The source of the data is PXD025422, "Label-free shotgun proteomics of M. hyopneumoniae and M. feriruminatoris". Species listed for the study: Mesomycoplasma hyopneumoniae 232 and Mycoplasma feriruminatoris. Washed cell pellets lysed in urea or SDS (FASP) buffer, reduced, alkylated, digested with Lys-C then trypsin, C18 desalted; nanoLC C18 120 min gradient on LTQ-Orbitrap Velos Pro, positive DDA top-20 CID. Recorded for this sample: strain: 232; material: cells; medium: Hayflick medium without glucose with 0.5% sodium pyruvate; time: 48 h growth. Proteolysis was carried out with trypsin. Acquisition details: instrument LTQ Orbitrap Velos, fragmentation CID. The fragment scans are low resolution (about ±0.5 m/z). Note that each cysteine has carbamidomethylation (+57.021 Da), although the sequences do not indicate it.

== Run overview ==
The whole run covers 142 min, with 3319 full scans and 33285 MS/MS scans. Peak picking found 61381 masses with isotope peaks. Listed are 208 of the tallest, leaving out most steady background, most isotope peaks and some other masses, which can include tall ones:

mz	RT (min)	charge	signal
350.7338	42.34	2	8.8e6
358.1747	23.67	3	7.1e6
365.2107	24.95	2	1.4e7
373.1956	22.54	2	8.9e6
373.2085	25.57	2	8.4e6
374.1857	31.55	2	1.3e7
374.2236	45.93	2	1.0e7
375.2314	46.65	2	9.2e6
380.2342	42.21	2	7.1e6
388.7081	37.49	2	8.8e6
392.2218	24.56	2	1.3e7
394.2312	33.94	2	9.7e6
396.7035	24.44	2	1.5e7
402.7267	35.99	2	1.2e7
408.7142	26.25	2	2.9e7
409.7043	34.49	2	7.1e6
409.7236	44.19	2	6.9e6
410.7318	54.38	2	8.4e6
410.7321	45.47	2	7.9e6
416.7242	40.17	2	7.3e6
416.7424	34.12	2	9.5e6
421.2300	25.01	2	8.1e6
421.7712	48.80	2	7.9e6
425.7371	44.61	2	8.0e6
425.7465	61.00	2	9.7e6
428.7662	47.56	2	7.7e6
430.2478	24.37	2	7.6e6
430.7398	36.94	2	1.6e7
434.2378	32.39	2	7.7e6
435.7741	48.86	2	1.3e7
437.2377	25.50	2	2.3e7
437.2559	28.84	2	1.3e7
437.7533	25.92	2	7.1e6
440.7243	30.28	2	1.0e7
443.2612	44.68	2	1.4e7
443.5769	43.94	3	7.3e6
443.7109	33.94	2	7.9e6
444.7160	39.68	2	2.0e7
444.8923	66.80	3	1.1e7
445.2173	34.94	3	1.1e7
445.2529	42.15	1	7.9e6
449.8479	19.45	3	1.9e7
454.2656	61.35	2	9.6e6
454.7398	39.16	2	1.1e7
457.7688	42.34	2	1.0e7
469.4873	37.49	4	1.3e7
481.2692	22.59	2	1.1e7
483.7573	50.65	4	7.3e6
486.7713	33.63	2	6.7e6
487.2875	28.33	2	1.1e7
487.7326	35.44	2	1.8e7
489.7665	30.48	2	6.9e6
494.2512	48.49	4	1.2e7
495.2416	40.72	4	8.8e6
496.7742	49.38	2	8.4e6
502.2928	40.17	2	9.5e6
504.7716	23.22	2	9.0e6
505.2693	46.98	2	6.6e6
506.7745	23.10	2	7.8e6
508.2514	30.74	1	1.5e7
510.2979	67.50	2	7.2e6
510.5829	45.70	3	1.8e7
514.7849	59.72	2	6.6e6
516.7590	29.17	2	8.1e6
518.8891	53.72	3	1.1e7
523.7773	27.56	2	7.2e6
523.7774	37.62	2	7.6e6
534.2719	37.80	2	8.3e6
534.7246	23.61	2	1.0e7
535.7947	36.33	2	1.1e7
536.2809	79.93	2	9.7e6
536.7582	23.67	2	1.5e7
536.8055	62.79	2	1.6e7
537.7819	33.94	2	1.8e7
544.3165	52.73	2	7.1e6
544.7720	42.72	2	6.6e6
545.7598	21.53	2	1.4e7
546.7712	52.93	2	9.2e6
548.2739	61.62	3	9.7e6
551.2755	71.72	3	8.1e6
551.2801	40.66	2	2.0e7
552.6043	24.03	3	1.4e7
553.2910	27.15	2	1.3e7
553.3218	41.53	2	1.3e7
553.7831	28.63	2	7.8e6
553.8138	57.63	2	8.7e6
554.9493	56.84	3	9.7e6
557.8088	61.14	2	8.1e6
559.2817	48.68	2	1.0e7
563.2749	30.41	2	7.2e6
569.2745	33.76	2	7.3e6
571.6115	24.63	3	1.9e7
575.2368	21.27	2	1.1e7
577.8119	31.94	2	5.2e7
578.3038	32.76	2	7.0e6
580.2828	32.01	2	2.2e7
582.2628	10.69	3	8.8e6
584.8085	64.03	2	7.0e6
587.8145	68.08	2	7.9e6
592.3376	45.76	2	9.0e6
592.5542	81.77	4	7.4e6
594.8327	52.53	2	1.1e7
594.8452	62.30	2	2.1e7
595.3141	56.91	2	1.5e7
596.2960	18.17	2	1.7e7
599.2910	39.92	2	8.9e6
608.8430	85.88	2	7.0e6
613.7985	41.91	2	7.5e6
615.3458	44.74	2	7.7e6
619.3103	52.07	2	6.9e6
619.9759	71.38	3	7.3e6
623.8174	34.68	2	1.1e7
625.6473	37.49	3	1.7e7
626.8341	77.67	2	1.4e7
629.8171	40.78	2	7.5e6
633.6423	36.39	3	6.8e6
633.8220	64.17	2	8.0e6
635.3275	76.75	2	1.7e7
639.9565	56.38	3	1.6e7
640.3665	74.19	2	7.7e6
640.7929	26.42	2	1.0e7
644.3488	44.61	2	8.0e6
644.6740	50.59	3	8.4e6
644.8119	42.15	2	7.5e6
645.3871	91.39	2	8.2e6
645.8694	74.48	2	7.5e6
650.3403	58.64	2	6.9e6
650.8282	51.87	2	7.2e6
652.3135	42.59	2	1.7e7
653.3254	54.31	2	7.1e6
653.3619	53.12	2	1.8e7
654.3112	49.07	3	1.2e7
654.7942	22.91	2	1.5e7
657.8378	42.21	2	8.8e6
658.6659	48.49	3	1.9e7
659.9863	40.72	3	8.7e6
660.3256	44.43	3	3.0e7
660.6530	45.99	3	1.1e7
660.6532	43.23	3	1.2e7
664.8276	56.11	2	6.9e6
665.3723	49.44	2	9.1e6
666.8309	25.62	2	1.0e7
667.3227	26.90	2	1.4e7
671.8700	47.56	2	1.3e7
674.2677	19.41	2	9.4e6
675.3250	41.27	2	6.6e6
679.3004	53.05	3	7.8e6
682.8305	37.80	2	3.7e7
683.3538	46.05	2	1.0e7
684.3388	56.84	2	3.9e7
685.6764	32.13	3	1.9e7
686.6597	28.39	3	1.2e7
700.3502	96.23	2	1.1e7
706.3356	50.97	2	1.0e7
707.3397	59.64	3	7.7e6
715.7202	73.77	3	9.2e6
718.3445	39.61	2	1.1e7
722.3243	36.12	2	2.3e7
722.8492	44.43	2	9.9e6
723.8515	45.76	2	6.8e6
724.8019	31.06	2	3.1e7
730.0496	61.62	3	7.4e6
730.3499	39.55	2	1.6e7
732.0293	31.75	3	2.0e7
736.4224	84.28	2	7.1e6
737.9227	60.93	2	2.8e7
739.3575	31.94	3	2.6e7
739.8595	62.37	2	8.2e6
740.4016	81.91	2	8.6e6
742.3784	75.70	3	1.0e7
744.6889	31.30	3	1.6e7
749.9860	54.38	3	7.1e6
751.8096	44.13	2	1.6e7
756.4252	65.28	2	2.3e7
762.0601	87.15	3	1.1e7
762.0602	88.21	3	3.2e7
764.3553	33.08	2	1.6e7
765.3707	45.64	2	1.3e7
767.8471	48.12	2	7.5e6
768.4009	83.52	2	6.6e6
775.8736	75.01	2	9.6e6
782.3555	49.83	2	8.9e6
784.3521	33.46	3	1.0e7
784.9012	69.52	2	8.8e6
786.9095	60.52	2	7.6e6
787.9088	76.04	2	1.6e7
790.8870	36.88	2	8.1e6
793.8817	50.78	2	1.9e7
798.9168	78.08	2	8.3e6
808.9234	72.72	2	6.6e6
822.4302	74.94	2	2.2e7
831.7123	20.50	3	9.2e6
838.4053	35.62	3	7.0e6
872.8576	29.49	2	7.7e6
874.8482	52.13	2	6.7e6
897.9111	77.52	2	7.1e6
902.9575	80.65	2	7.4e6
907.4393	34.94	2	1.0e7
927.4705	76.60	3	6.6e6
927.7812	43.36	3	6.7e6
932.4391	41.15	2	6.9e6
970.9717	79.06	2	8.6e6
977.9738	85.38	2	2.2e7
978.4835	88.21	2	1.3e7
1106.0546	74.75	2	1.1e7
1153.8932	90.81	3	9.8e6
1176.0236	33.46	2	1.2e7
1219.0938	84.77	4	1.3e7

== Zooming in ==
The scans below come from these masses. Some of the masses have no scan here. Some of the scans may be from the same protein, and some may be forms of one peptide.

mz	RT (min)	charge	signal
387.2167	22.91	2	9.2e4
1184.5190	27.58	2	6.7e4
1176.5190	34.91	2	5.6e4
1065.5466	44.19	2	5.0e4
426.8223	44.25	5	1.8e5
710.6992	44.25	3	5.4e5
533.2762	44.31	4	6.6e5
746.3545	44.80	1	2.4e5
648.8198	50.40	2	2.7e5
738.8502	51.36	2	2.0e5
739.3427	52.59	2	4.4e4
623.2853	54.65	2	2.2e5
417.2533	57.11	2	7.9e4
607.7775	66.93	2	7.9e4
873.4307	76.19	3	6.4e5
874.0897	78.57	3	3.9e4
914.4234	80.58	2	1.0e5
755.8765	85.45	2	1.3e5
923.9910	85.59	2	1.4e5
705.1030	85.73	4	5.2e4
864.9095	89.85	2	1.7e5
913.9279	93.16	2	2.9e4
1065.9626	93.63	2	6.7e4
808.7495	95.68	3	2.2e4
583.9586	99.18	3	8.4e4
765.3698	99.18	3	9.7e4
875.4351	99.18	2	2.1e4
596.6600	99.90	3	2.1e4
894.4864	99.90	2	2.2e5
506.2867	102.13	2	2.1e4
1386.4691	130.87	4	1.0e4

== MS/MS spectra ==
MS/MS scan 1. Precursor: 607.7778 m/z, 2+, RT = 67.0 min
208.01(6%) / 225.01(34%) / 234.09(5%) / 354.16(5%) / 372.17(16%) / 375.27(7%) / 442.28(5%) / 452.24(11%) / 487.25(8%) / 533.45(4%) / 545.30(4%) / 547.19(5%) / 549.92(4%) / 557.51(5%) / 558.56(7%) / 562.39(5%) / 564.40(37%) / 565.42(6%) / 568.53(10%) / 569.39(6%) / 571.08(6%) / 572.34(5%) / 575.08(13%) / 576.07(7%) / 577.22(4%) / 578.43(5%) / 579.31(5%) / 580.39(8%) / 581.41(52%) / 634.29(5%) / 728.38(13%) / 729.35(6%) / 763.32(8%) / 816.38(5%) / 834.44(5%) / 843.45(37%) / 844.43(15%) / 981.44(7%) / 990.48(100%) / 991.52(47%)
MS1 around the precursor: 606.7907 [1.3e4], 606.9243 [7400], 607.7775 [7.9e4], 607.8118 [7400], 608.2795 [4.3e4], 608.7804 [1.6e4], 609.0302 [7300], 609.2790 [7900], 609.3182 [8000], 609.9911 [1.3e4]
What each peak is:
234.09 y2
452.24 y4
581.41 y5
728.38 y6
843.45 y7
990.48 y8
564.40 y9(2+)
225.01 b2
372.17 b3
487.25 b4
634.29 b5
763.32 b6
834.44 b7
981.44 b8
354.16 b3-18
816.38 b7-18
729.35 y6 iso1
844.43 y7 iso1
991.52 y8 iso1
Rank 1: SHFDFEAFSK
Conf.: 0.99
From: Oligopeptide transport system permease protein (oppD, Q601N5, Mesomycoplasma hyopneumoniae)

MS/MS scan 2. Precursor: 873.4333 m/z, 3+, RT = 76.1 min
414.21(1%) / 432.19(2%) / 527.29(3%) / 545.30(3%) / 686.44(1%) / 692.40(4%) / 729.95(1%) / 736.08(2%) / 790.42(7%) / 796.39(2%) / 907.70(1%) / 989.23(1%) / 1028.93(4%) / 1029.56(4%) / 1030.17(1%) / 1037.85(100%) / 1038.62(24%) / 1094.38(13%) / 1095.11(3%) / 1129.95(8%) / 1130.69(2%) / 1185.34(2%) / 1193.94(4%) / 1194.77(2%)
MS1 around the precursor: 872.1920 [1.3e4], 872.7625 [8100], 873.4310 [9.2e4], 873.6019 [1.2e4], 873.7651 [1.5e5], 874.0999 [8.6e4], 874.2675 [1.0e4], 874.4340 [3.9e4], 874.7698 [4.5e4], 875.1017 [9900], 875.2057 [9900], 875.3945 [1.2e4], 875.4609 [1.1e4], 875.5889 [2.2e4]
What each peak is:
1037.85 y18(2+)
692.40 y18(3+)
1094.38 y19(2+)
1129.95 y20(2+)
1193.94 y21(2+)
796.39 y21(3+)
432.19 b4
545.30 b5
527.29 b5-18
1130.69 b10-18
Rank 1: TMQALPYNTQGNSNNYLHLSVPR
Conf.: 0.90

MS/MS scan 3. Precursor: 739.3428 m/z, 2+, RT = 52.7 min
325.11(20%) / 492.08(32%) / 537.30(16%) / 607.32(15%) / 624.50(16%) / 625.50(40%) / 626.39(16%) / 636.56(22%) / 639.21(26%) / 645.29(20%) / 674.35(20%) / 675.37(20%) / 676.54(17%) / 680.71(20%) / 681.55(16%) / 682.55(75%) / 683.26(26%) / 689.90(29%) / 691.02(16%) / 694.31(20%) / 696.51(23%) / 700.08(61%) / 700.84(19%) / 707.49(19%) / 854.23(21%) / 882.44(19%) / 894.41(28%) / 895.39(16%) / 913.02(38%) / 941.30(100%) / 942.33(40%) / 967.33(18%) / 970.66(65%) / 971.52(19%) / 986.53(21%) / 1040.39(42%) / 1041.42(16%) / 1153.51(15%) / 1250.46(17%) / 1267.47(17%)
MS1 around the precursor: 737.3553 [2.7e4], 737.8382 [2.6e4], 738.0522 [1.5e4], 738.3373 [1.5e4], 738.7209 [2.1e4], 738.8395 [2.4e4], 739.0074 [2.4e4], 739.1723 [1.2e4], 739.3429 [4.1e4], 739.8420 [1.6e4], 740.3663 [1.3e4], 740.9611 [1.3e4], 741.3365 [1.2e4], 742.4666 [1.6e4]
What each peak is:
492.08 y4
694.31 y6
854.23 y7
941.30 y8
1040.39 y9
1153.51 y10
1267.47 y11
682.55 y12(2+)
325.11 b3
537.30 b5
986.53 b9
1250.46 y11-17
607.32 b6-17 or y5
942.33 y8 iso1
1041.42 y9 iso1
Rank 1: LPNLVSCSN[Deamidated]CANK
Conf.: 0.90
Other contenders: LPNLVSCSNCAN[Deamidated]K (0.05)
From: Large ribosomal subunit protein bL32 (rpmF, Q4A890, Mesomycoplasma hyopneumoniae)

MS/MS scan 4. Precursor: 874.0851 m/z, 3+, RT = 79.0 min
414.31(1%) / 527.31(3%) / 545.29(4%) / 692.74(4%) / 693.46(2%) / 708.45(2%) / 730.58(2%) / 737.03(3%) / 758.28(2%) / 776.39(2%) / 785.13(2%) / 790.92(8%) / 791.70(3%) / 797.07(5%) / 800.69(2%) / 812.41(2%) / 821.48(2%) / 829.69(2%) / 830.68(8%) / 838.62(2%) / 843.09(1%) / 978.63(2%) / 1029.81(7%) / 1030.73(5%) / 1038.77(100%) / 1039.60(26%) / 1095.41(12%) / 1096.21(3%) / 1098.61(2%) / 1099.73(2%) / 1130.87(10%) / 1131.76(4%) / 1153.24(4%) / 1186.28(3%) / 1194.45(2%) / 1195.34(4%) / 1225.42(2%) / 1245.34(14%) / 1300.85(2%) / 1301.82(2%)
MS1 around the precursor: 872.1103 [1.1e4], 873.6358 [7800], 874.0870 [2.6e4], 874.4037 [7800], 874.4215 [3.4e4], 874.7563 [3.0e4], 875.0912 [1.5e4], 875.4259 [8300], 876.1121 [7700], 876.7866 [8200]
What each peak is:
1300.85 y11
737.03 y13(2+)
1038.77 y18(2+)
1095.41 y19(2+)
1130.87 y20(2+)
797.07 y21(3+)
545.29 b5
527.31 b5-18
1301.82 y11 iso1
Rank 1: TMQALPYNTQGN[Deamidated]SN[Deamidated]NYLHLSVPR
Conf.: 0.30
Other contenders: TMQALPYNTQGNSN[Deamidated]N[Deamidated]YLHLSVPR (0.15); TMQALPYNTQGN[Deamidated]SNN[Deamidated]YLHLSVPR (0.15); TMQALPYN[Deamidated]TQGNSN[Deamidated]NYLHLSVPR (0.05)

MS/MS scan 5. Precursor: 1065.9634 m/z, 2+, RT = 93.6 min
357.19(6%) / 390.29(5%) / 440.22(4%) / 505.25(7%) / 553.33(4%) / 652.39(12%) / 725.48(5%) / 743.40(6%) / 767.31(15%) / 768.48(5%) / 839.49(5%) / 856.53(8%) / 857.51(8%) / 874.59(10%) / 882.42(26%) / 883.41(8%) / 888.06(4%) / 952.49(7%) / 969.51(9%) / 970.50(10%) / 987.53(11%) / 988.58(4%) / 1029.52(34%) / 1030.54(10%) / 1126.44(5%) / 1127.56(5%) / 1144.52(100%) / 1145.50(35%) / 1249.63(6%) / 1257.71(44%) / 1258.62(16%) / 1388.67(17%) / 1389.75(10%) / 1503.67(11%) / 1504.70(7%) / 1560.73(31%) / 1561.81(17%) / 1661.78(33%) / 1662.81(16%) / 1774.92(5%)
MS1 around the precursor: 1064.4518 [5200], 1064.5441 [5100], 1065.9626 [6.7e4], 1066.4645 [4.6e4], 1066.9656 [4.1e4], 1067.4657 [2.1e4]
What each peak is:
390.29 y3
505.25 y4
652.39 y5
767.31 y6
882.42 y7
1029.52 y8
1144.52 y9
1257.71 y10
1388.67 y11
1503.67 y12
1560.73 y13
1661.78 y14
1774.92 y15
888.06 y15(2+)
952.49 y16(2+)
357.19 b3
743.40 b7
874.59 b8
987.53 b9
1249.63 b11
1126.44 y9-18
1127.56 y9-17
553.33 b5-18
725.48 b7-18
856.53 b8-18
969.51 b9-18
970.50 b9-17
768.48 y6 iso1
883.41 y7 iso1
988.58 b9 iso1
1030.54 y8 iso1
1145.50 y9 iso1
1258.62 y10 iso1
1389.75 y11 iso1
1504.70 y12 iso1
1561.81 y13 iso1
1662.81 y14 iso1
Rank 1: INELTGDMIDFDDFDNEK
Conf.: 0.99
From: Uncharacterized protein (mhp263, Q601D9, Mesomycoplasma hyopneumoniae)

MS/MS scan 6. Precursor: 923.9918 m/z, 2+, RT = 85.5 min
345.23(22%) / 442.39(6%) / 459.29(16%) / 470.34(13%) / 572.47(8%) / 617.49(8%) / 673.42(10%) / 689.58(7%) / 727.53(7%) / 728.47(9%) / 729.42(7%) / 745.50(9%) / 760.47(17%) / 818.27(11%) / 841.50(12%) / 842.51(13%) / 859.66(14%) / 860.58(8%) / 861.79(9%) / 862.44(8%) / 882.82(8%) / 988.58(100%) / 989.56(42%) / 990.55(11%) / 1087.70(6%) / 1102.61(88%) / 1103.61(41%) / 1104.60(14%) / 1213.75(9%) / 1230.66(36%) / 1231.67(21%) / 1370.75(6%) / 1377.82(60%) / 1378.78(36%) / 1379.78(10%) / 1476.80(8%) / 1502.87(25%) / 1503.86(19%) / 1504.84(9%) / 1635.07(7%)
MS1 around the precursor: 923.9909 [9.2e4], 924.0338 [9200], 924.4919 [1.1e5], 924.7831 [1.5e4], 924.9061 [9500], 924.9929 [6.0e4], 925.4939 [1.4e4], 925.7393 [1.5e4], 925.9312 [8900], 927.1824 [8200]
What each peak is:
345.23 y3
459.29 y4
572.47 y5
673.42 y6
760.47 y7
988.58 y9
1102.61 y10
1230.66 y11
1377.82 y12
689.58 y12(2+)
1476.80 y13
818.27 y15(2+)
470.34 b5
617.49 b6
745.50 b7
859.66 b8
1087.70 b10
1502.87 b14
727.53 b7-18
728.47 b7-17
841.50 b8-18
842.51 b8-17
1370.75 b13-18
442.39 a5
860.58 b8 iso1
989.56 y9 iso1
1103.61 y10 iso1
1231.67 y11 iso1
1378.78 y12 iso1
1503.86 b14 iso1
Rank 1: VISAVFQNPMSTLNPTK
Conf.: 0.99
From: Oligopeptide transport system permease protein (oppD, Q601N5, Mesomycoplasma hyopneumoniae)

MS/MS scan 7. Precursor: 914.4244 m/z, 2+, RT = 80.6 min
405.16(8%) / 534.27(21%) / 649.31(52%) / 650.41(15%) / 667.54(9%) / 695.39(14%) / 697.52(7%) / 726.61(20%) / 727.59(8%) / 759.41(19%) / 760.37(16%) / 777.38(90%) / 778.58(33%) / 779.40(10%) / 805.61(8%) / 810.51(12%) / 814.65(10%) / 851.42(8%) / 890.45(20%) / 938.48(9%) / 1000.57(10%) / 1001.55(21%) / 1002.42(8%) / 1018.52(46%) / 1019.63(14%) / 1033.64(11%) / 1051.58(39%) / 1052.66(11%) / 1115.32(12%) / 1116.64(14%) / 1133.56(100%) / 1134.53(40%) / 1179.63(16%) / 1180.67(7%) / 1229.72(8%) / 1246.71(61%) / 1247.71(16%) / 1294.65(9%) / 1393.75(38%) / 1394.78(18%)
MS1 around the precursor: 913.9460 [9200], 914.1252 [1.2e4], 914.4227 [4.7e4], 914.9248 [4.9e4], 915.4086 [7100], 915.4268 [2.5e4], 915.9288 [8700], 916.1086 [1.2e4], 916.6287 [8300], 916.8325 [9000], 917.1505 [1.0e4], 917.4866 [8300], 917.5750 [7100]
What each peak is:
405.16 y3
534.27 y4
649.31 y5
777.38 y6
890.45 y7
1018.52 y8
1133.56 y9
1246.71 y10
1393.75 y11
697.52 y11(2+)
814.65 y13(2+)
695.39 b6
810.51 b7
938.48 b8
1051.58 b9
1179.63 b10
1294.65 b11
759.41 y6-18
1000.57 y8-18
1001.55 y8-17
1229.72 y10-17
805.61 y13-18(2+)
1033.64 b9-18
667.54 a6
650.41 y5 iso1
1002.42 y8-17 iso1
1019.63 y8 iso1
1052.66 b9 iso1
1134.53 y9 iso1
1180.67 b10 iso1
1247.71 y10 iso1
1394.78 y11 iso1
Rank 1: AEAYFLDQIQDEETR
Conf.: 0.99
From: Uncharacterized protein (mhp263, Q601D9, Mesomycoplasma hyopneumoniae)

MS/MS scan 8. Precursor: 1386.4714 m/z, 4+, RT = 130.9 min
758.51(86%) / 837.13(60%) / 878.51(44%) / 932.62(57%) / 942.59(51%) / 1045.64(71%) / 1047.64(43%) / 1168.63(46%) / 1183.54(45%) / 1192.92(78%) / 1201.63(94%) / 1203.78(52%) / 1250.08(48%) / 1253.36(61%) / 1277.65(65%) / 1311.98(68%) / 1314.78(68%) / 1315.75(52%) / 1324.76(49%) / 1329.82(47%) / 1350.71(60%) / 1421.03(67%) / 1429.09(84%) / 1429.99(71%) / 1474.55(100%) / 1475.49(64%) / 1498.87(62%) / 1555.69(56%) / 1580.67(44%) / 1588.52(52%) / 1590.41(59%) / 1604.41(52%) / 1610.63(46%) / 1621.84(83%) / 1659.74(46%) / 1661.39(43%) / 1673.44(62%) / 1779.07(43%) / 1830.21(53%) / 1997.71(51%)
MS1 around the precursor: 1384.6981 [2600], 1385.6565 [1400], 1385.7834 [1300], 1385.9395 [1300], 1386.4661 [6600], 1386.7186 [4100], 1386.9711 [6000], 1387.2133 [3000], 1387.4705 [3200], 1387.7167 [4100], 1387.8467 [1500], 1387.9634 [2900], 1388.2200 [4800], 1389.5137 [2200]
What each peak is: no assignments
Rank 1: unidentified

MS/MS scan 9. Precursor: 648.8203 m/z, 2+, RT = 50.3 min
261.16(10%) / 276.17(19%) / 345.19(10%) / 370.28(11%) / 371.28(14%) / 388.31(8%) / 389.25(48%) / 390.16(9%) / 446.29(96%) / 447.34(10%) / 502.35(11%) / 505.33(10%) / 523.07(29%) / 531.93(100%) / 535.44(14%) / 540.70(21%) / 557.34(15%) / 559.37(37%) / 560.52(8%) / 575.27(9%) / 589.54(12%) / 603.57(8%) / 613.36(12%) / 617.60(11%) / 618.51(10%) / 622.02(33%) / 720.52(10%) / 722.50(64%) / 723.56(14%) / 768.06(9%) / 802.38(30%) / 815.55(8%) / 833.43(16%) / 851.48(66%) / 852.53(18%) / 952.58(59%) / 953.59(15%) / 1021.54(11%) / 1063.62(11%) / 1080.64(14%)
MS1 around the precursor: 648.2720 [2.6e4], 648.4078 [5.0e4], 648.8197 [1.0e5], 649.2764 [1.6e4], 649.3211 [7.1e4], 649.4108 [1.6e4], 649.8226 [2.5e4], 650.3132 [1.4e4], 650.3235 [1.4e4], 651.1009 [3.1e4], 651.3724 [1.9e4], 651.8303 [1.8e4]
What each peak is:
276.17 y2
389.25 y3
446.29 y4
559.37 y5
722.50 y6
851.48 y7
952.58 y8
1080.64 y9
345.19 b3
575.27 b5
1021.54 b9
371.28 y3-18
1063.62 y9-17
531.93 y9-18(2+)
557.34 b5-18
833.43 b7-18
390.16 y3 iso1
447.34 y4 iso1
560.52 y5 iso1
723.56 y6 iso1
852.53 y7 iso1
953.59 y8 iso1
Rank 1: TDQTEYIGIEK
Conf.: 0.99
From: Glycerophosphoryl diester phosphodiesterase (glpQ, Q600Y6, Mesomycoplasma hyopneumoniae)

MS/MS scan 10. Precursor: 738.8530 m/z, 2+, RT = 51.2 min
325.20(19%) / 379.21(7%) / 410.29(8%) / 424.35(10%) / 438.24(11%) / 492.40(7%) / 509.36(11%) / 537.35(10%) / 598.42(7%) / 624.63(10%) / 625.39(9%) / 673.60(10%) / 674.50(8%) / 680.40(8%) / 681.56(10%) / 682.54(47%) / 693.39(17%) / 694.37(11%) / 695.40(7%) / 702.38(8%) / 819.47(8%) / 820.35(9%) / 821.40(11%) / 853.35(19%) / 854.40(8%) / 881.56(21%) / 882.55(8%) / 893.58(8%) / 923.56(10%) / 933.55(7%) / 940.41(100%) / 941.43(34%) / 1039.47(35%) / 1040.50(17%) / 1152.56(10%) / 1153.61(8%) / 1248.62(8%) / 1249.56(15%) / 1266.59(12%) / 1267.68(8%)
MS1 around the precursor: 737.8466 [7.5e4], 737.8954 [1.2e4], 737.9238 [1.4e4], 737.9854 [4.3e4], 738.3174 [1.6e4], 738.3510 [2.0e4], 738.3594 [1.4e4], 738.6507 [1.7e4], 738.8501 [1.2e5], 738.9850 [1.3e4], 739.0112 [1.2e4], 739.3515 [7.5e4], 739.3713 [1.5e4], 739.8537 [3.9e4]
Relative to scan 3, the neutral mass is about 0.98 Da lighter. The peaks in common include that scan's b3, b5, y4 and y12(2+).
What each peak is:
492.40 y4
693.39 y6
853.35 y7
940.41 y8
1039.47 y9
1152.56 y10
1266.59 y11
682.54 y12(2+)
325.20 b3
438.24 b4
537.35 b5
1248.62 y11-18
1249.56 y11-17
410.29 a4
509.36 a5
941.43 y8 iso1
1040.50 y9 iso1
1153.61 y10 iso1
1267.68 y11 iso1
Rank 1: LPNLVSCSNCANK
Conf.: 0.99
From: Large ribosomal subunit protein bL32 (rpmF, Q4A890, Mesomycoplasma hyopneumoniae)

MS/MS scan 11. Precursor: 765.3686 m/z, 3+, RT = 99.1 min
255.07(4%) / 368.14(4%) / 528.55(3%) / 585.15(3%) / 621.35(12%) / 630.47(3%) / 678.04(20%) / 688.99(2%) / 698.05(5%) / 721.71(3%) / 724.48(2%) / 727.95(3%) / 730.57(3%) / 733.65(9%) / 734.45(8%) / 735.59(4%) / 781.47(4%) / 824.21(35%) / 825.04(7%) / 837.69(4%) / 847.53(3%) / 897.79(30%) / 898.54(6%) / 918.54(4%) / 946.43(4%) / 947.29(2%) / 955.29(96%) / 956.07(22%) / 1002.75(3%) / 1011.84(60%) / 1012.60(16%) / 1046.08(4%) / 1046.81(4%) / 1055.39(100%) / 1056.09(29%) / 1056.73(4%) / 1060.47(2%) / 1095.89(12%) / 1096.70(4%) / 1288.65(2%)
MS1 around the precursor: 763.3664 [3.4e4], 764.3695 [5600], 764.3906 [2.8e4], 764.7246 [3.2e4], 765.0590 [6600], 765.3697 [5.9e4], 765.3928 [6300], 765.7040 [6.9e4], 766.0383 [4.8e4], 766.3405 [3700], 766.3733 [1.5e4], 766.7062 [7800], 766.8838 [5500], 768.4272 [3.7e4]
What each peak is:
621.35 y7
847.53 y9
918.54 y10
528.55 y11(2+)
585.15 y12(2+)
678.04 y14(2+)
824.21 y16(2+)
897.79 y17(2+)
955.29 y18(2+)
1011.84 y19(2+)
1055.39 y20(2+)
688.99 b12(2+)
724.48 b13(2+)
837.69 b15(2+)
733.65 y15-18(2+)
255.07 b3-18
630.47 b6-18
Rank 1: NASIDFYEGEIHALIGESGSGK
Conf.: 0.99
From: Oligopeptide transport system permease protein (oppD, Q601N5, Mesomycoplasma hyopneumoniae)

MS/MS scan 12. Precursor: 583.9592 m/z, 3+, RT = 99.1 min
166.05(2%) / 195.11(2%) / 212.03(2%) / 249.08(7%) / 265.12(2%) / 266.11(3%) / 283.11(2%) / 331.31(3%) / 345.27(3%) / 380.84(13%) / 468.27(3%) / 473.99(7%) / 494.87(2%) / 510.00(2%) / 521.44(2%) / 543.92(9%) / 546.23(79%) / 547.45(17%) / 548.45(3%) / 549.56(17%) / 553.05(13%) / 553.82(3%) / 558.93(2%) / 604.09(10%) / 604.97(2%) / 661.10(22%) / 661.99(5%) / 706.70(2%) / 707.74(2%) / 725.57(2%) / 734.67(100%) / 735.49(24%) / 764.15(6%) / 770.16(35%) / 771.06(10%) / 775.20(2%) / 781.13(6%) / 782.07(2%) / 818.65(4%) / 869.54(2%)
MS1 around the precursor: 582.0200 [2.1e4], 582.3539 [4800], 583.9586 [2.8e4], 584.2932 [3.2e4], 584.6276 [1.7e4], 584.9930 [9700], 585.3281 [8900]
What each peak is:
331.31 y2
345.27 y5(2+)
380.84 y6(2+)
473.99 y7(2+)
604.09 y9(2+)
661.10 y10(2+)
734.67 y11(2+)
770.16 y12(2+)
818.65 y13(2+)
546.23 y13(3+)
212.03 b2
543.92 b5
266.11 b3-17
Rank 1: NPAFNLFWAGWDRR
Conf.: 0.99
From: Protease 1 (P15636, Achromobacter lyticus), a common contaminant

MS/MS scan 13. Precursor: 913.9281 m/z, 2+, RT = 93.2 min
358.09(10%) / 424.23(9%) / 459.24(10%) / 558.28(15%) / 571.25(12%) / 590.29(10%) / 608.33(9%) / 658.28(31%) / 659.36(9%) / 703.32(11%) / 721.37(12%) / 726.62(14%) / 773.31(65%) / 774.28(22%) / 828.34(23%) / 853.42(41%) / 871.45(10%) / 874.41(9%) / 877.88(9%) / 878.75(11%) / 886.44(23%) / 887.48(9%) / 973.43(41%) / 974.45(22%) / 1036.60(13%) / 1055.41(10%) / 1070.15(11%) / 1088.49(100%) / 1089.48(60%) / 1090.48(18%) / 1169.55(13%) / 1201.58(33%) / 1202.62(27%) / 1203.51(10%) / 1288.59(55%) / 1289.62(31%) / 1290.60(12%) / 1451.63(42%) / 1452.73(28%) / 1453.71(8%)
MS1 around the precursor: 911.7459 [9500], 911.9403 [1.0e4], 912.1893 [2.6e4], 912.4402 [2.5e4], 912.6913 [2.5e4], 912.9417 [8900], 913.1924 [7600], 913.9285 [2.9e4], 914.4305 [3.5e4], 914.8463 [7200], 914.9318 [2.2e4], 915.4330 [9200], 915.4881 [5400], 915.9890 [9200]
What each peak is:
424.23 y3
571.25 y4
658.28 y5
773.31 y6
886.44 y7
973.43 y8
1088.49 y9
1201.58 y10
1288.59 y11
1451.63 y12
726.62 y12(2+)
1169.55 b10
358.09 b3-18
608.33 b5-18
721.37 b6-18
659.36 y5 iso1
774.28 y6 iso1
887.48 y7 iso1
974.45 y8 iso1
1089.48 y9 iso1
1202.62 y10 iso1
1289.62 y11 iso1
1452.73 y12 iso1
Rank 1: EFVYSIDSLDSFNYK
Conf.: 0.99
From: Uncharacterized protein (mhp263, Q601D9, Mesomycoplasma hyopneumoniae)

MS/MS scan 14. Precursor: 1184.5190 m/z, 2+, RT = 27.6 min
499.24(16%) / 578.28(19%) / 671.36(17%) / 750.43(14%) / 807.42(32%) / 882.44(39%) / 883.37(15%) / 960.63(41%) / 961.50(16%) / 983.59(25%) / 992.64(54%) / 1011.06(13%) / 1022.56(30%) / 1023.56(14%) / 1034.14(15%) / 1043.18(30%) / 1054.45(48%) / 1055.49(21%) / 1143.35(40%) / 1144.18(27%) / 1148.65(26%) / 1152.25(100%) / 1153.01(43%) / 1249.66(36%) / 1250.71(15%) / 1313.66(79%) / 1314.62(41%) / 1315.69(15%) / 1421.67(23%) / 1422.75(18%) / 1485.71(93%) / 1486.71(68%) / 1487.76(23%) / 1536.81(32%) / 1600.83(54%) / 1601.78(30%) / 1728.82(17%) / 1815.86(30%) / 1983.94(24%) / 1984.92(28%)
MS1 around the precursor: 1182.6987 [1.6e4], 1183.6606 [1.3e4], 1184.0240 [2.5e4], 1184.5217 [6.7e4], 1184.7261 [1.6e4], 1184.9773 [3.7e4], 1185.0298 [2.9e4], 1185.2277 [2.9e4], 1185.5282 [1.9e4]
What each peak is:
578.28 y6
807.42 y8
1022.56 y10
1313.66 y13
1485.71 y15
1600.83 y16
1728.82 y18
1815.86 y19
1983.94 y21
992.64 y21(2+)
1043.18 y22(2+)
1148.65 y24(2+)
882.44 b10
1054.45 b12
983.59 y21-18(2+)
1034.14 y22-18(2+)
750.43 b9-17
883.37 b10 iso1
1023.56 y10 iso1
1055.49 b12 iso1
1314.62 y13 iso1
1486.71 y15 iso1
1601.78 y16 iso1
1984.92 y21 iso1
Rank 1: APNTPASGAN[Deamidated]GDGSM[Oxidation]SQTQSGSTVK selected as M+1
Conf.: 0.65
Other contenders: APN[Deamidated]TPASGAN[Deamidated]GDGSM[Oxidation]SQTQSGSTVK (0.20)
From: Protease 1 (P15636, Achromobacter lyticus), a common contaminant

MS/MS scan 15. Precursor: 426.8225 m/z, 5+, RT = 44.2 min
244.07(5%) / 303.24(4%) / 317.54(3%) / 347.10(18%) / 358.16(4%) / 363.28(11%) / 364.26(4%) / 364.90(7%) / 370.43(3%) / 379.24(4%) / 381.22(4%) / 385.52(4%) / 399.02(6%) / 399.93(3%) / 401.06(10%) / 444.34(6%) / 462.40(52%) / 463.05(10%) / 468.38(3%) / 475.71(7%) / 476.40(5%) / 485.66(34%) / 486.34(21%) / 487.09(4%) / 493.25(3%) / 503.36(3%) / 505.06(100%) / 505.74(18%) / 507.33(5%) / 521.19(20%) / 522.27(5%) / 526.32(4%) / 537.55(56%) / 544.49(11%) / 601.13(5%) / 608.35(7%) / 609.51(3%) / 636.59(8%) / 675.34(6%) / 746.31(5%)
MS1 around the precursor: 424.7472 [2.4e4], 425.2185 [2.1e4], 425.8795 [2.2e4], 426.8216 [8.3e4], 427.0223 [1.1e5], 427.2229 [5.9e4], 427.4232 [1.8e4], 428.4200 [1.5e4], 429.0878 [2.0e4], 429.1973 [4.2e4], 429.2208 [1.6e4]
What each peak is:
303.24 y2
503.36 y4
544.49 y9(2+)
363.28 y9(3+)
401.06 y10(3+)
636.59 y11(2+)
462.40 y12(3+)
505.06 y14(3+)
537.55 y15(3+)
244.07 b2
358.16 b3
521.19 b4
675.34 b6
746.31 b7
486.34 y4-17 or y13(3+)
Rank 1: DQNYPGAIAIHHPNVAEKR
Conf.: 0.95
From: Protease 1 (P15636, Achromobacter lyticus), a common contaminant

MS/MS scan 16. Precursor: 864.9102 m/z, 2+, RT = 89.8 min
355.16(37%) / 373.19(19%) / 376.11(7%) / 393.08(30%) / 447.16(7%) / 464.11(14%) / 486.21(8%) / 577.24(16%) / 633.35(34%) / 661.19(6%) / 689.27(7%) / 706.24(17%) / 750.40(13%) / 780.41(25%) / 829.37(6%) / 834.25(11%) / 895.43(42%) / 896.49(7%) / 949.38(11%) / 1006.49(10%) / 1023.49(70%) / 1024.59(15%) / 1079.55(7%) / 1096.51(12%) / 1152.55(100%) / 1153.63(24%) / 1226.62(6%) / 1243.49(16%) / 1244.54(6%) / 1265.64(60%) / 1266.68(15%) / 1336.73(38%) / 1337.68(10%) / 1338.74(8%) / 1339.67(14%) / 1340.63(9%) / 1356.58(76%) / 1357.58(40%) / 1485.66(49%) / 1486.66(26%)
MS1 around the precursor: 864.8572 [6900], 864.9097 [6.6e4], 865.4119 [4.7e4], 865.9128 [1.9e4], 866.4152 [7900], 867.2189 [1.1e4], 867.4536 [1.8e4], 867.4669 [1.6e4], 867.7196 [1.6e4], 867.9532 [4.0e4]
What each peak is:
373.19 y3
486.21 y4
633.35 y5
780.41 y6
895.43 y7
1023.49 y8
1152.55 y9
1265.64 y10
1336.73 y11
750.40 y12(2+)
393.08 b3
464.11 b4
577.24 b5
706.24 b6
834.25 b7
949.38 b8
1096.51 b9
1243.49 b10
1356.58 b11
1485.66 b12
355.16 y3-18
1006.49 y8-17
376.11 b3-17
447.16 b4-17
689.27 b6-17
1079.55 b9-17
1226.62 b10-17
1339.67 b11-17
896.49 y7 iso1
1024.59 y8 iso1
1153.63 y9 iso1
1244.54 b10 iso1
1266.68 y10 iso1
1337.68 y11 iso1
1340.63 b11-17 iso1
1357.58 b11 iso1
1486.66 b12 iso1
Rank 1: NDYALEQDFFIEPK
Conf.: 0.99
From: Oligopeptide transport system permease protein (oppD, Q601N5, Mesomycoplasma hyopneumoniae)

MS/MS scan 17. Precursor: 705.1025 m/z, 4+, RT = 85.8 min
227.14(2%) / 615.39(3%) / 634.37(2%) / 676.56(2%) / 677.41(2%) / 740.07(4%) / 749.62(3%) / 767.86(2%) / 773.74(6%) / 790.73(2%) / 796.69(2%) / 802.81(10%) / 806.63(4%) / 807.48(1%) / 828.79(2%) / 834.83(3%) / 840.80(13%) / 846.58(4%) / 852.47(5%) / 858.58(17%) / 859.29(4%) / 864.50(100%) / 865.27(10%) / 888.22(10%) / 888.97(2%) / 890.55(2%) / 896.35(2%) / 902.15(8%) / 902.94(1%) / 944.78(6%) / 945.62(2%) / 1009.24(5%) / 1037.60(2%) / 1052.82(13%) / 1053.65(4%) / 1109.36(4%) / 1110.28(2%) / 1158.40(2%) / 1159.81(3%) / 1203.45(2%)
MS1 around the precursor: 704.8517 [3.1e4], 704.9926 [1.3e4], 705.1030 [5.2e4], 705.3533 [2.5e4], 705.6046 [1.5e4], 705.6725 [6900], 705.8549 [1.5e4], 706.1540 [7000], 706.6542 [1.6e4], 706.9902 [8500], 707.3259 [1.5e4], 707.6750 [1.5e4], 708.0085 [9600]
What each peak is:
749.62 y12(2+)
806.63 y13(2+)
888.22 y14(2+)
944.78 y15(2+)
1009.24 y16(2+)
1052.82 y17(2+)
1109.36 y18(2+)
1159.81 y19(2+)
802.81 y20(3+)
840.80 y21(3+)
864.50 y22(3+)
227.14 b2
Rank 1: IIANSTLSELYNDDHSLHFQLETR selected as M+1
Conf.: 0.65
Other contenders: IIANSTLSELYN[Deamidated]DDHSLHFQLETR (0.30)
From: Glycerophosphoryl diester phosphodiesterase (glpQ, Q600Y6, Mesomycoplasma hyopneumoniae)

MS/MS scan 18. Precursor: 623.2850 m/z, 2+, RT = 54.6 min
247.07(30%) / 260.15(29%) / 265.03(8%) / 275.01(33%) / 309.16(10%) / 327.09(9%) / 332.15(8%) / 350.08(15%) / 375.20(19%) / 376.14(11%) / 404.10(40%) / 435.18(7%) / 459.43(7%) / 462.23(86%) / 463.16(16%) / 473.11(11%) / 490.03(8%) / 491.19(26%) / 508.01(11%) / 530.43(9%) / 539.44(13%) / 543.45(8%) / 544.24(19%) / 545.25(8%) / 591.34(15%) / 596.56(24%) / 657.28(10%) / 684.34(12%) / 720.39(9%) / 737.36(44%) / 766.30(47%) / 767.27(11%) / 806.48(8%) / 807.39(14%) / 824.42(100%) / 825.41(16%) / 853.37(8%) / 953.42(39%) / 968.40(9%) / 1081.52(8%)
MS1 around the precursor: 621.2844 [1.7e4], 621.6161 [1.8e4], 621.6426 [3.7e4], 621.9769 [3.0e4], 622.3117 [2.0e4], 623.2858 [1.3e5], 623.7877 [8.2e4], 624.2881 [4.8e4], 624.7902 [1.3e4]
What each peak is:
260.15 y2
375.20 y3
462.23 y4
737.36 y6
824.42 y7
953.42 y8
591.34 y5-18
720.39 y6-17
807.39 y7-17
275.01 b2-18
404.10 b3-18
491.19 b4-18
766.30 b6-18
853.37 b7-18
968.40 b8-18
1081.52 b9-18
265.03 a2
463.16 y4 iso1
825.41 y7 iso1
Rank 1: EYESQFSDLK
Conf.: 0.99
From: Oligopeptide transport system permease protein (oppD, Q601N5, Mesomycoplasma hyopneumoniae)

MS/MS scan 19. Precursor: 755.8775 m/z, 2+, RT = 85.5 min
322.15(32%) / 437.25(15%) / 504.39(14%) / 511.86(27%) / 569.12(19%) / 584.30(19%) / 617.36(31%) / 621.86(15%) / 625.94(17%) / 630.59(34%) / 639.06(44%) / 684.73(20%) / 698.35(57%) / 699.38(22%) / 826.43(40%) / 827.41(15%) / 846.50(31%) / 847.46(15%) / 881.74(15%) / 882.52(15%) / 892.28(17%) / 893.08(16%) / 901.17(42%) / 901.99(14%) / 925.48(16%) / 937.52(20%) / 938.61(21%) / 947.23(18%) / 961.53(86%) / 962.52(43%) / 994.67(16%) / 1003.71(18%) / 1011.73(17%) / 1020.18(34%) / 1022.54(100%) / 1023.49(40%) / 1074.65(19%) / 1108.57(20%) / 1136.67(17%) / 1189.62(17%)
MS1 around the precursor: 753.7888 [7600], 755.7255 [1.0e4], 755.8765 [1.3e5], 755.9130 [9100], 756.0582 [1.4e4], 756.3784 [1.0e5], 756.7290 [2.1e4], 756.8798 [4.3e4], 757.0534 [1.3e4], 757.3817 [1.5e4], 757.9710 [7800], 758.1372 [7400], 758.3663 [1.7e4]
What each peak is:
322.15 y2
437.25 y3
584.30 y4
698.35 y5
826.43 y6
925.48 y7
1022.54 y8
511.86 y8(2+)
1136.67 y9
625.94 y10(2+)
1074.65 b9
1189.62 b10
827.41 y6 iso1
1023.49 y8 iso1
Rank 1: LFNNPVQNFDFR
Conf.: 0.99
From: Oligopeptide transport system permease protein (oppD, Q601N5, Mesomycoplasma hyopneumoniae)

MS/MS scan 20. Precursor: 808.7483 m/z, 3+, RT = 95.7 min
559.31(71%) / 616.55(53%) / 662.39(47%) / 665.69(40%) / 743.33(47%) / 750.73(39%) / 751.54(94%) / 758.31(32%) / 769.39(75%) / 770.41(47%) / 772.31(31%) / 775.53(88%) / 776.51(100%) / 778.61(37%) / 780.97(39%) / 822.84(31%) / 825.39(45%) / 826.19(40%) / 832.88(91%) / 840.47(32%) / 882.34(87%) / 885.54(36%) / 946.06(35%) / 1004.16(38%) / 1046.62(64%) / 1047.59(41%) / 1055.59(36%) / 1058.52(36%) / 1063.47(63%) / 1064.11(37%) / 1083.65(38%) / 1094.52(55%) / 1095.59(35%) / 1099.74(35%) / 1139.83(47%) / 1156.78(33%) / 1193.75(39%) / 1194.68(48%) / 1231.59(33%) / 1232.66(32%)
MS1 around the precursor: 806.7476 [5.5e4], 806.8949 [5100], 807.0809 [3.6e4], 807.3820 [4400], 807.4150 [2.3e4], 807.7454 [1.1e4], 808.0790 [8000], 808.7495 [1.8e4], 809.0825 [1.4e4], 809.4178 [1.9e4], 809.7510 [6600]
What each peak is:
662.39 y6
775.53 y7
1046.62 y10
1231.59 y12
616.55 y12(2+)
1193.75 b11
825.39 b16(2+)
882.34 b17(2+)
1139.83 b22(2+)
1047.59 y10 iso1
1232.66 y12 iso1
Rank 1: SVITSCLYGLVGQN[Deamidated]GVIESGEIK
Conf.: 0.85
From: Oligopeptide transport system permease protein (oppD, Q601N5, Mesomycoplasma hyopneumoniae)

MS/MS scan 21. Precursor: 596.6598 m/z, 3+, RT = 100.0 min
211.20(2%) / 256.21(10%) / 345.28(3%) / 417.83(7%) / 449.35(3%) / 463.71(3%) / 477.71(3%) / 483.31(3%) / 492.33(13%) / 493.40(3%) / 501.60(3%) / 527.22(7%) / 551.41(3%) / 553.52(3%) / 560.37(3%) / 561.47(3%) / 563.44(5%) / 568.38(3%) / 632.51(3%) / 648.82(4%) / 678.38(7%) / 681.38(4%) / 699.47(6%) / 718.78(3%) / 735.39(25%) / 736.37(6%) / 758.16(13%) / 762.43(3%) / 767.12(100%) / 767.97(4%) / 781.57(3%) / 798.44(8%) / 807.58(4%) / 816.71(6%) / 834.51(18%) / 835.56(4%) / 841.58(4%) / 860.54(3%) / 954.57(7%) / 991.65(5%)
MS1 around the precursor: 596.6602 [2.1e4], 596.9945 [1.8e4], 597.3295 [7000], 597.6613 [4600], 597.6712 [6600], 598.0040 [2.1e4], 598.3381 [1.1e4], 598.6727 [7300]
What each peak is:
345.28 y3
492.33 y4
563.44 y5
678.38 y6
735.39 y7
834.51 y8
417.83 y8(2+)
767.12 y15(2+)
816.71 y16(2+)
256.21 b3
841.58 b9
954.57 b10
798.44 b17-18(2+)
758.16 b16(2+) or y15-18(2+)
493.40 y4 iso1
835.56 y8 iso1
Rank 1: GVVPSSLNSIVGDAFAVR
Conf.: 0.99
From: Oligopeptide transport system permease protein (oppD, Q601N5, Mesomycoplasma hyopneumoniae)

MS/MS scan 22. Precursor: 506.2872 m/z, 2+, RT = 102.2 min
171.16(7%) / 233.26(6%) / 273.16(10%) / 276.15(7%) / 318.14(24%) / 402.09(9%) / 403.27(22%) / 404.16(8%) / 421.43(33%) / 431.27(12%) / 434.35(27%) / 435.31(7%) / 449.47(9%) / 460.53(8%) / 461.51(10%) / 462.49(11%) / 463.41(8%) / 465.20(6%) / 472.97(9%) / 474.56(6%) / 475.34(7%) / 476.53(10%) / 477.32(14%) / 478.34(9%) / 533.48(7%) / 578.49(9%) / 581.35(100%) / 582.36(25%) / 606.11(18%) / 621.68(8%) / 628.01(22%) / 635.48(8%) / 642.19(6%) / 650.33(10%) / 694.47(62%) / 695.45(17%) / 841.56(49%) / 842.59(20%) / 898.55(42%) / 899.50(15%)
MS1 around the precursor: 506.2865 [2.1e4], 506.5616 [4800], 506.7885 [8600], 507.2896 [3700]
What each peak is:
434.35 y3
581.35 y4
694.47 y5
841.56 y6
421.43 y6(2+)
898.55 y7
171.16 b2
318.14 b3
431.27 b4
578.49 b5
435.31 y3 iso1
582.36 y4 iso1
695.45 y5 iso1
842.59 y6 iso1
899.50 y7 iso1
Rank 1: LGFLFWTK
Conf.: 0.99
From: Glycerophosphoryl diester phosphodiesterase (glpQ, Q600Y6, Mesomycoplasma hyopneumoniae)

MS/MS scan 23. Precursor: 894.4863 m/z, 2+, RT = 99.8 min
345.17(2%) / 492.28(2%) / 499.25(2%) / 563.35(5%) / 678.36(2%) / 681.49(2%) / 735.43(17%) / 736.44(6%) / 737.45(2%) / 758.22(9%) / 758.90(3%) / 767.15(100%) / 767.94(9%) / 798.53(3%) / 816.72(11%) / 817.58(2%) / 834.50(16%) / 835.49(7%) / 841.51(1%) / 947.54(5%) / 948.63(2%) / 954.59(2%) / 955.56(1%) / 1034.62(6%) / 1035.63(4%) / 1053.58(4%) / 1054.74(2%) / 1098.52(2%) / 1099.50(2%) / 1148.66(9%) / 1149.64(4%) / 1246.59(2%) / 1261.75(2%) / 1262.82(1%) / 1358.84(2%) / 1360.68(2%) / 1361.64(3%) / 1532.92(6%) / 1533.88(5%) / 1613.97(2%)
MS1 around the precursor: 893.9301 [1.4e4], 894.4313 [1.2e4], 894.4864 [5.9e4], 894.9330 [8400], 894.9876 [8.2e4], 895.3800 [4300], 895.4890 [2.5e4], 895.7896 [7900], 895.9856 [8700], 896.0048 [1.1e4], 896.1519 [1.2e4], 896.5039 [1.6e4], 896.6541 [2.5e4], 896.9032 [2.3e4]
The same neutral mass as scan 21, in a different charge state and at about the same time. Shared peaks include scan 21's y3, y4, y5, y6, y7, y8, y15(2+) and y16(2+).
What each peak is:
345.17 y3
492.28 y4
563.35 y5
678.36 y6
735.43 y7
834.50 y8
947.54 y9
1034.62 y10
1148.66 y11
1261.75 y12
1532.92 y15
767.15 y15(2+)
816.72 y16(2+)
841.51 b9
954.59 b10
1053.58 b11
758.22 y15-18(2+)
835.49 y8 iso1
948.63 y9 iso1
955.56 b10 iso1
1054.74 b11 iso1
1149.64 y11 iso1
1262.82 y12 iso1
1533.88 y15 iso1
Rank 1: GVVPSSLNSIVGDAFAVR
Conf.: 0.99
From: Oligopeptide transport system permease protein (oppD, Q601N5, Mesomycoplasma hyopneumoniae)

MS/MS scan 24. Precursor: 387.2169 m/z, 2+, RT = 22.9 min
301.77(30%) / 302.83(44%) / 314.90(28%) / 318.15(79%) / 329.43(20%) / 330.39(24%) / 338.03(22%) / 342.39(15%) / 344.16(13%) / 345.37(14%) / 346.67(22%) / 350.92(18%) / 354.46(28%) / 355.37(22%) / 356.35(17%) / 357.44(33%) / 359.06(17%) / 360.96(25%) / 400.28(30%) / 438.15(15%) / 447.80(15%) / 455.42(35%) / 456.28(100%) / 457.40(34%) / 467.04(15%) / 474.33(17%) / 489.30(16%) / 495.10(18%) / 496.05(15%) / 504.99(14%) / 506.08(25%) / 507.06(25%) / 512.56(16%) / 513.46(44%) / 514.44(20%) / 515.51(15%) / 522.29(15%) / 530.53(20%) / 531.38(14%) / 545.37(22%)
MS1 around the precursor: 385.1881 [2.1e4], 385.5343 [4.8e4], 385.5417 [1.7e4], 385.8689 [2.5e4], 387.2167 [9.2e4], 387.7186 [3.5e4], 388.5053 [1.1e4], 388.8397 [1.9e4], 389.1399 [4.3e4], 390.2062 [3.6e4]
What each peak is: no assignments
Rank 1: no reliable match

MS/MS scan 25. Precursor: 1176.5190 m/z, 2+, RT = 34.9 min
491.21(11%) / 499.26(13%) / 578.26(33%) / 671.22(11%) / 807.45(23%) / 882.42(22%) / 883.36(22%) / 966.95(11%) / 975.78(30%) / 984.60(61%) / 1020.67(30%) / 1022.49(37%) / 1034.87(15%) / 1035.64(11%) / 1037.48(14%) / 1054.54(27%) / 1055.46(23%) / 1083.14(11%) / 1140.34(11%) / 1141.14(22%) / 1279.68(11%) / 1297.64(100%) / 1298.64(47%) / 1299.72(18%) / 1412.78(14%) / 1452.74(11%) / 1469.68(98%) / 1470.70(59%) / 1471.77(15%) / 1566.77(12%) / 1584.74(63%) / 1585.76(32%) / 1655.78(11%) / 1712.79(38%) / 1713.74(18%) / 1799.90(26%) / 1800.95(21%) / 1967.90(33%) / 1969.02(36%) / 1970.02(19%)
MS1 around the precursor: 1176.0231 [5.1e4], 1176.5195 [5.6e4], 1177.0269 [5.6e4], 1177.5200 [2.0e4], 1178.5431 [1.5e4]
What each peak is:
491.21 y5
578.26 y6
807.45 y8
1022.49 y10
1297.64 y13
1412.78 y14
1469.68 y15
1584.74 y16
1655.78 y17
1712.79 y18
1799.90 y19
1967.90 y21
984.60 y21(2+)
1034.87 y22(2+)
1141.14 y24(2+)
1055.46 b12
1279.68 y13-18
1452.74 y15-17
1566.77 y16-18
1037.48 b12-18
1298.64 y13 iso1
1470.70 y15 iso1
1585.76 y16 iso1
1713.74 y18 iso1
1800.95 y19 iso1
1969.02 y21 iso1
Rank 1: APN[Deamidated]TPASGAN[Deamidated]GDGSMSQTQSGSTVK
Conf.: 0.85
Other contenders: APNTPASGAN[Deamidated]GDGSMSQTQSGSTVK selected as M+1 (0.15)
From: Protease 1 (P15636, Achromobacter lyticus), a common contaminant

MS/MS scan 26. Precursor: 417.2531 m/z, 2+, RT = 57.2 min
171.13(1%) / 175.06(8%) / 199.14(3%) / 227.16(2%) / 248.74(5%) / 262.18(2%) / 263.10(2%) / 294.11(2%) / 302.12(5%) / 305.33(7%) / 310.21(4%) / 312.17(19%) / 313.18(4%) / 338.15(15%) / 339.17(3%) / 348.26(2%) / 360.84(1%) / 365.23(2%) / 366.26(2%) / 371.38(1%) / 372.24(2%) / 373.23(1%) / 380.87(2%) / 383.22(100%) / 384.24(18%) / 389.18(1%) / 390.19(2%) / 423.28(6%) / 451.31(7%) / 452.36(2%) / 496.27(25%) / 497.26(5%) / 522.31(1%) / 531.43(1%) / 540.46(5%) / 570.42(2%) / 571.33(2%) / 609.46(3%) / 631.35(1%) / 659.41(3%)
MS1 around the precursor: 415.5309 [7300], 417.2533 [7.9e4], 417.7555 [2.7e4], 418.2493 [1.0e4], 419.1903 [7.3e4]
What each peak is:
175.06 y1
312.17 y2
383.22 y3
496.27 y4
248.74 y4(2+)
609.46 y5
305.33 y5(2+)
338.15 b3
451.31 b4
659.41 b6
294.11 y2-18
366.26 y3-17
310.21 a3
423.28 a4
384.24 y3 iso1
452.36 b4 iso1
497.26 y4 iso1
Rank 1: [Gln->pyro-Glu]-QLLIAHR
Conf.: 0.99
From: Glycerophosphoryl diester phosphodiesterase (glpQ, Q600Y6, Mesomycoplasma hyopneumoniae)

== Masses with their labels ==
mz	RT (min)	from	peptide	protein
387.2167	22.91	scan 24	unknown	-
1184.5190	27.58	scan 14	APNTPASGAN[Deamidated]GDGSM[Oxidation]SQTQSGSTVK selected as M+1 (modification uncertain)	Protease 1 (P15636) of Achromobacter lyticus, a contaminant
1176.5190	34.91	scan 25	APN[Deamidated]TPASGAN[Deamidated]GDGSMSQTQSGSTVK (modification uncertain)	Protease 1 (P15636) of Achromobacter lyticus, a contaminant
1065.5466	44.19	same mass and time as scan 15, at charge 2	DQNYPGAIAIHHPNVAEKR	Protease 1 (P15636) of Achromobacter lyticus, a contaminant
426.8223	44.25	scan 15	DQNYPGAIAIHHPNVAEKR	Protease 1 (P15636) of Achromobacter lyticus, a contaminant
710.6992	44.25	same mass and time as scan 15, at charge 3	DQNYPGAIAIHHPNVAEKR	Protease 1 (P15636) of Achromobacter lyticus, a contaminant
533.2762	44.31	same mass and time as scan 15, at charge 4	DQNYPGAIAIHHPNVAEKR	Protease 1 (P15636) of Achromobacter lyticus, a contaminant
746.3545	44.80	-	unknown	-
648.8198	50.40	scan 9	TDQTEYIGIEK	glpQ
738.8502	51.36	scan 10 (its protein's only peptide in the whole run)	LPNLVSCSNCANK	rpmF (rests on one peptide)
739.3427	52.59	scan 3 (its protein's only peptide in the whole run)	LPNLVSCSN[Deamidated]CANK (site uncertain)	rpmF (rests on one peptide)
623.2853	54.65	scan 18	EYESQFSDLK	oppD
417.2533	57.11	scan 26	[Gln->pyro-Glu]-QLLIAHR	glpQ
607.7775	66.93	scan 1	SHFDFEAFSK	oppD
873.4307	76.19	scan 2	TMQALPYNTQGNSNNYLHLSVPR	-
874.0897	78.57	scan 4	TMQALPYNTQGN[Deamidated]SN[Deamidated]NYLHLSVPR (only a guess)	-
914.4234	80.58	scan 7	AEAYFLDQIQDEETR	mhp263
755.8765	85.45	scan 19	LFNNPVQNFDFR	oppD
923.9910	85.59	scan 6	VISAVFQNPMSTLNPTK	oppD
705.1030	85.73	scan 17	IIANSTLSELYNDDHSLHFQLETR selected as M+1 (uncertain)	glpQ
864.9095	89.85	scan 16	NDYALEQDFFIEPK	oppD
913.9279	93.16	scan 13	EFVYSIDSLDSFNYK	mhp263
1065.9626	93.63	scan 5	INELTGDMIDFDDFDNEK	mhp263
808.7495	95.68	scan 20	SVITSCLYGLVGQN[Deamidated]GVIESGEIK	oppD
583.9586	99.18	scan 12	NPAFNLFWAGWDRR	Protease 1 (P15636) of Achromobacter lyticus, a contaminant
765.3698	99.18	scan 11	NASIDFYEGEIHALIGESGSGK	oppD
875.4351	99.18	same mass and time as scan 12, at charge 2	NPAFNLFWAGWDRR	Protease 1 (P15636) of Achromobacter lyticus, a contaminant
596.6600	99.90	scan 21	GVVPSSLNSIVGDAFAVR	oppD
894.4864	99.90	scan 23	GVVPSSLNSIVGDAFAVR	oppD
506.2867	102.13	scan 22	LGFLFWTK	glpQ
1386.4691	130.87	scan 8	unknown	-

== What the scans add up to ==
- Scans 1, 6, 11, 16, 18, 19, 20, 21 and 23: 8 peptides of Oligopeptide transport system permease protein (oppD, Q601N5, Mesomycoplasma hyopneumoniae). These scans cover residues 48-57, 97-106, 146-202, 213-229 and 395-426 of its 470 residues.
- Scans 5, 7 and 13: 3 peptides of Uncharacterized protein (mhp263, Q601D9, Mesomycoplasma hyopneumoniae). These scans cover residues 35-49, 55-69 and 252-269 of its 275 residues.
- Scans 9, 17, 22 and 26: 4 peptides of Glycerophosphoryl diester phosphodiesterase (glpQ, Q600Y6, Mesomycoplasma hyopneumoniae). These scans cover residues 5-11, 65-88, 115-125 and 164-171 of its 244 residues.
- Scans 12, 14, 15 and 25: 3 peptides of Protease 1 (P15636, Achromobacter lyticus), a common contaminant. These scans cover residues 287-311 and 329-361 of its 653 residues.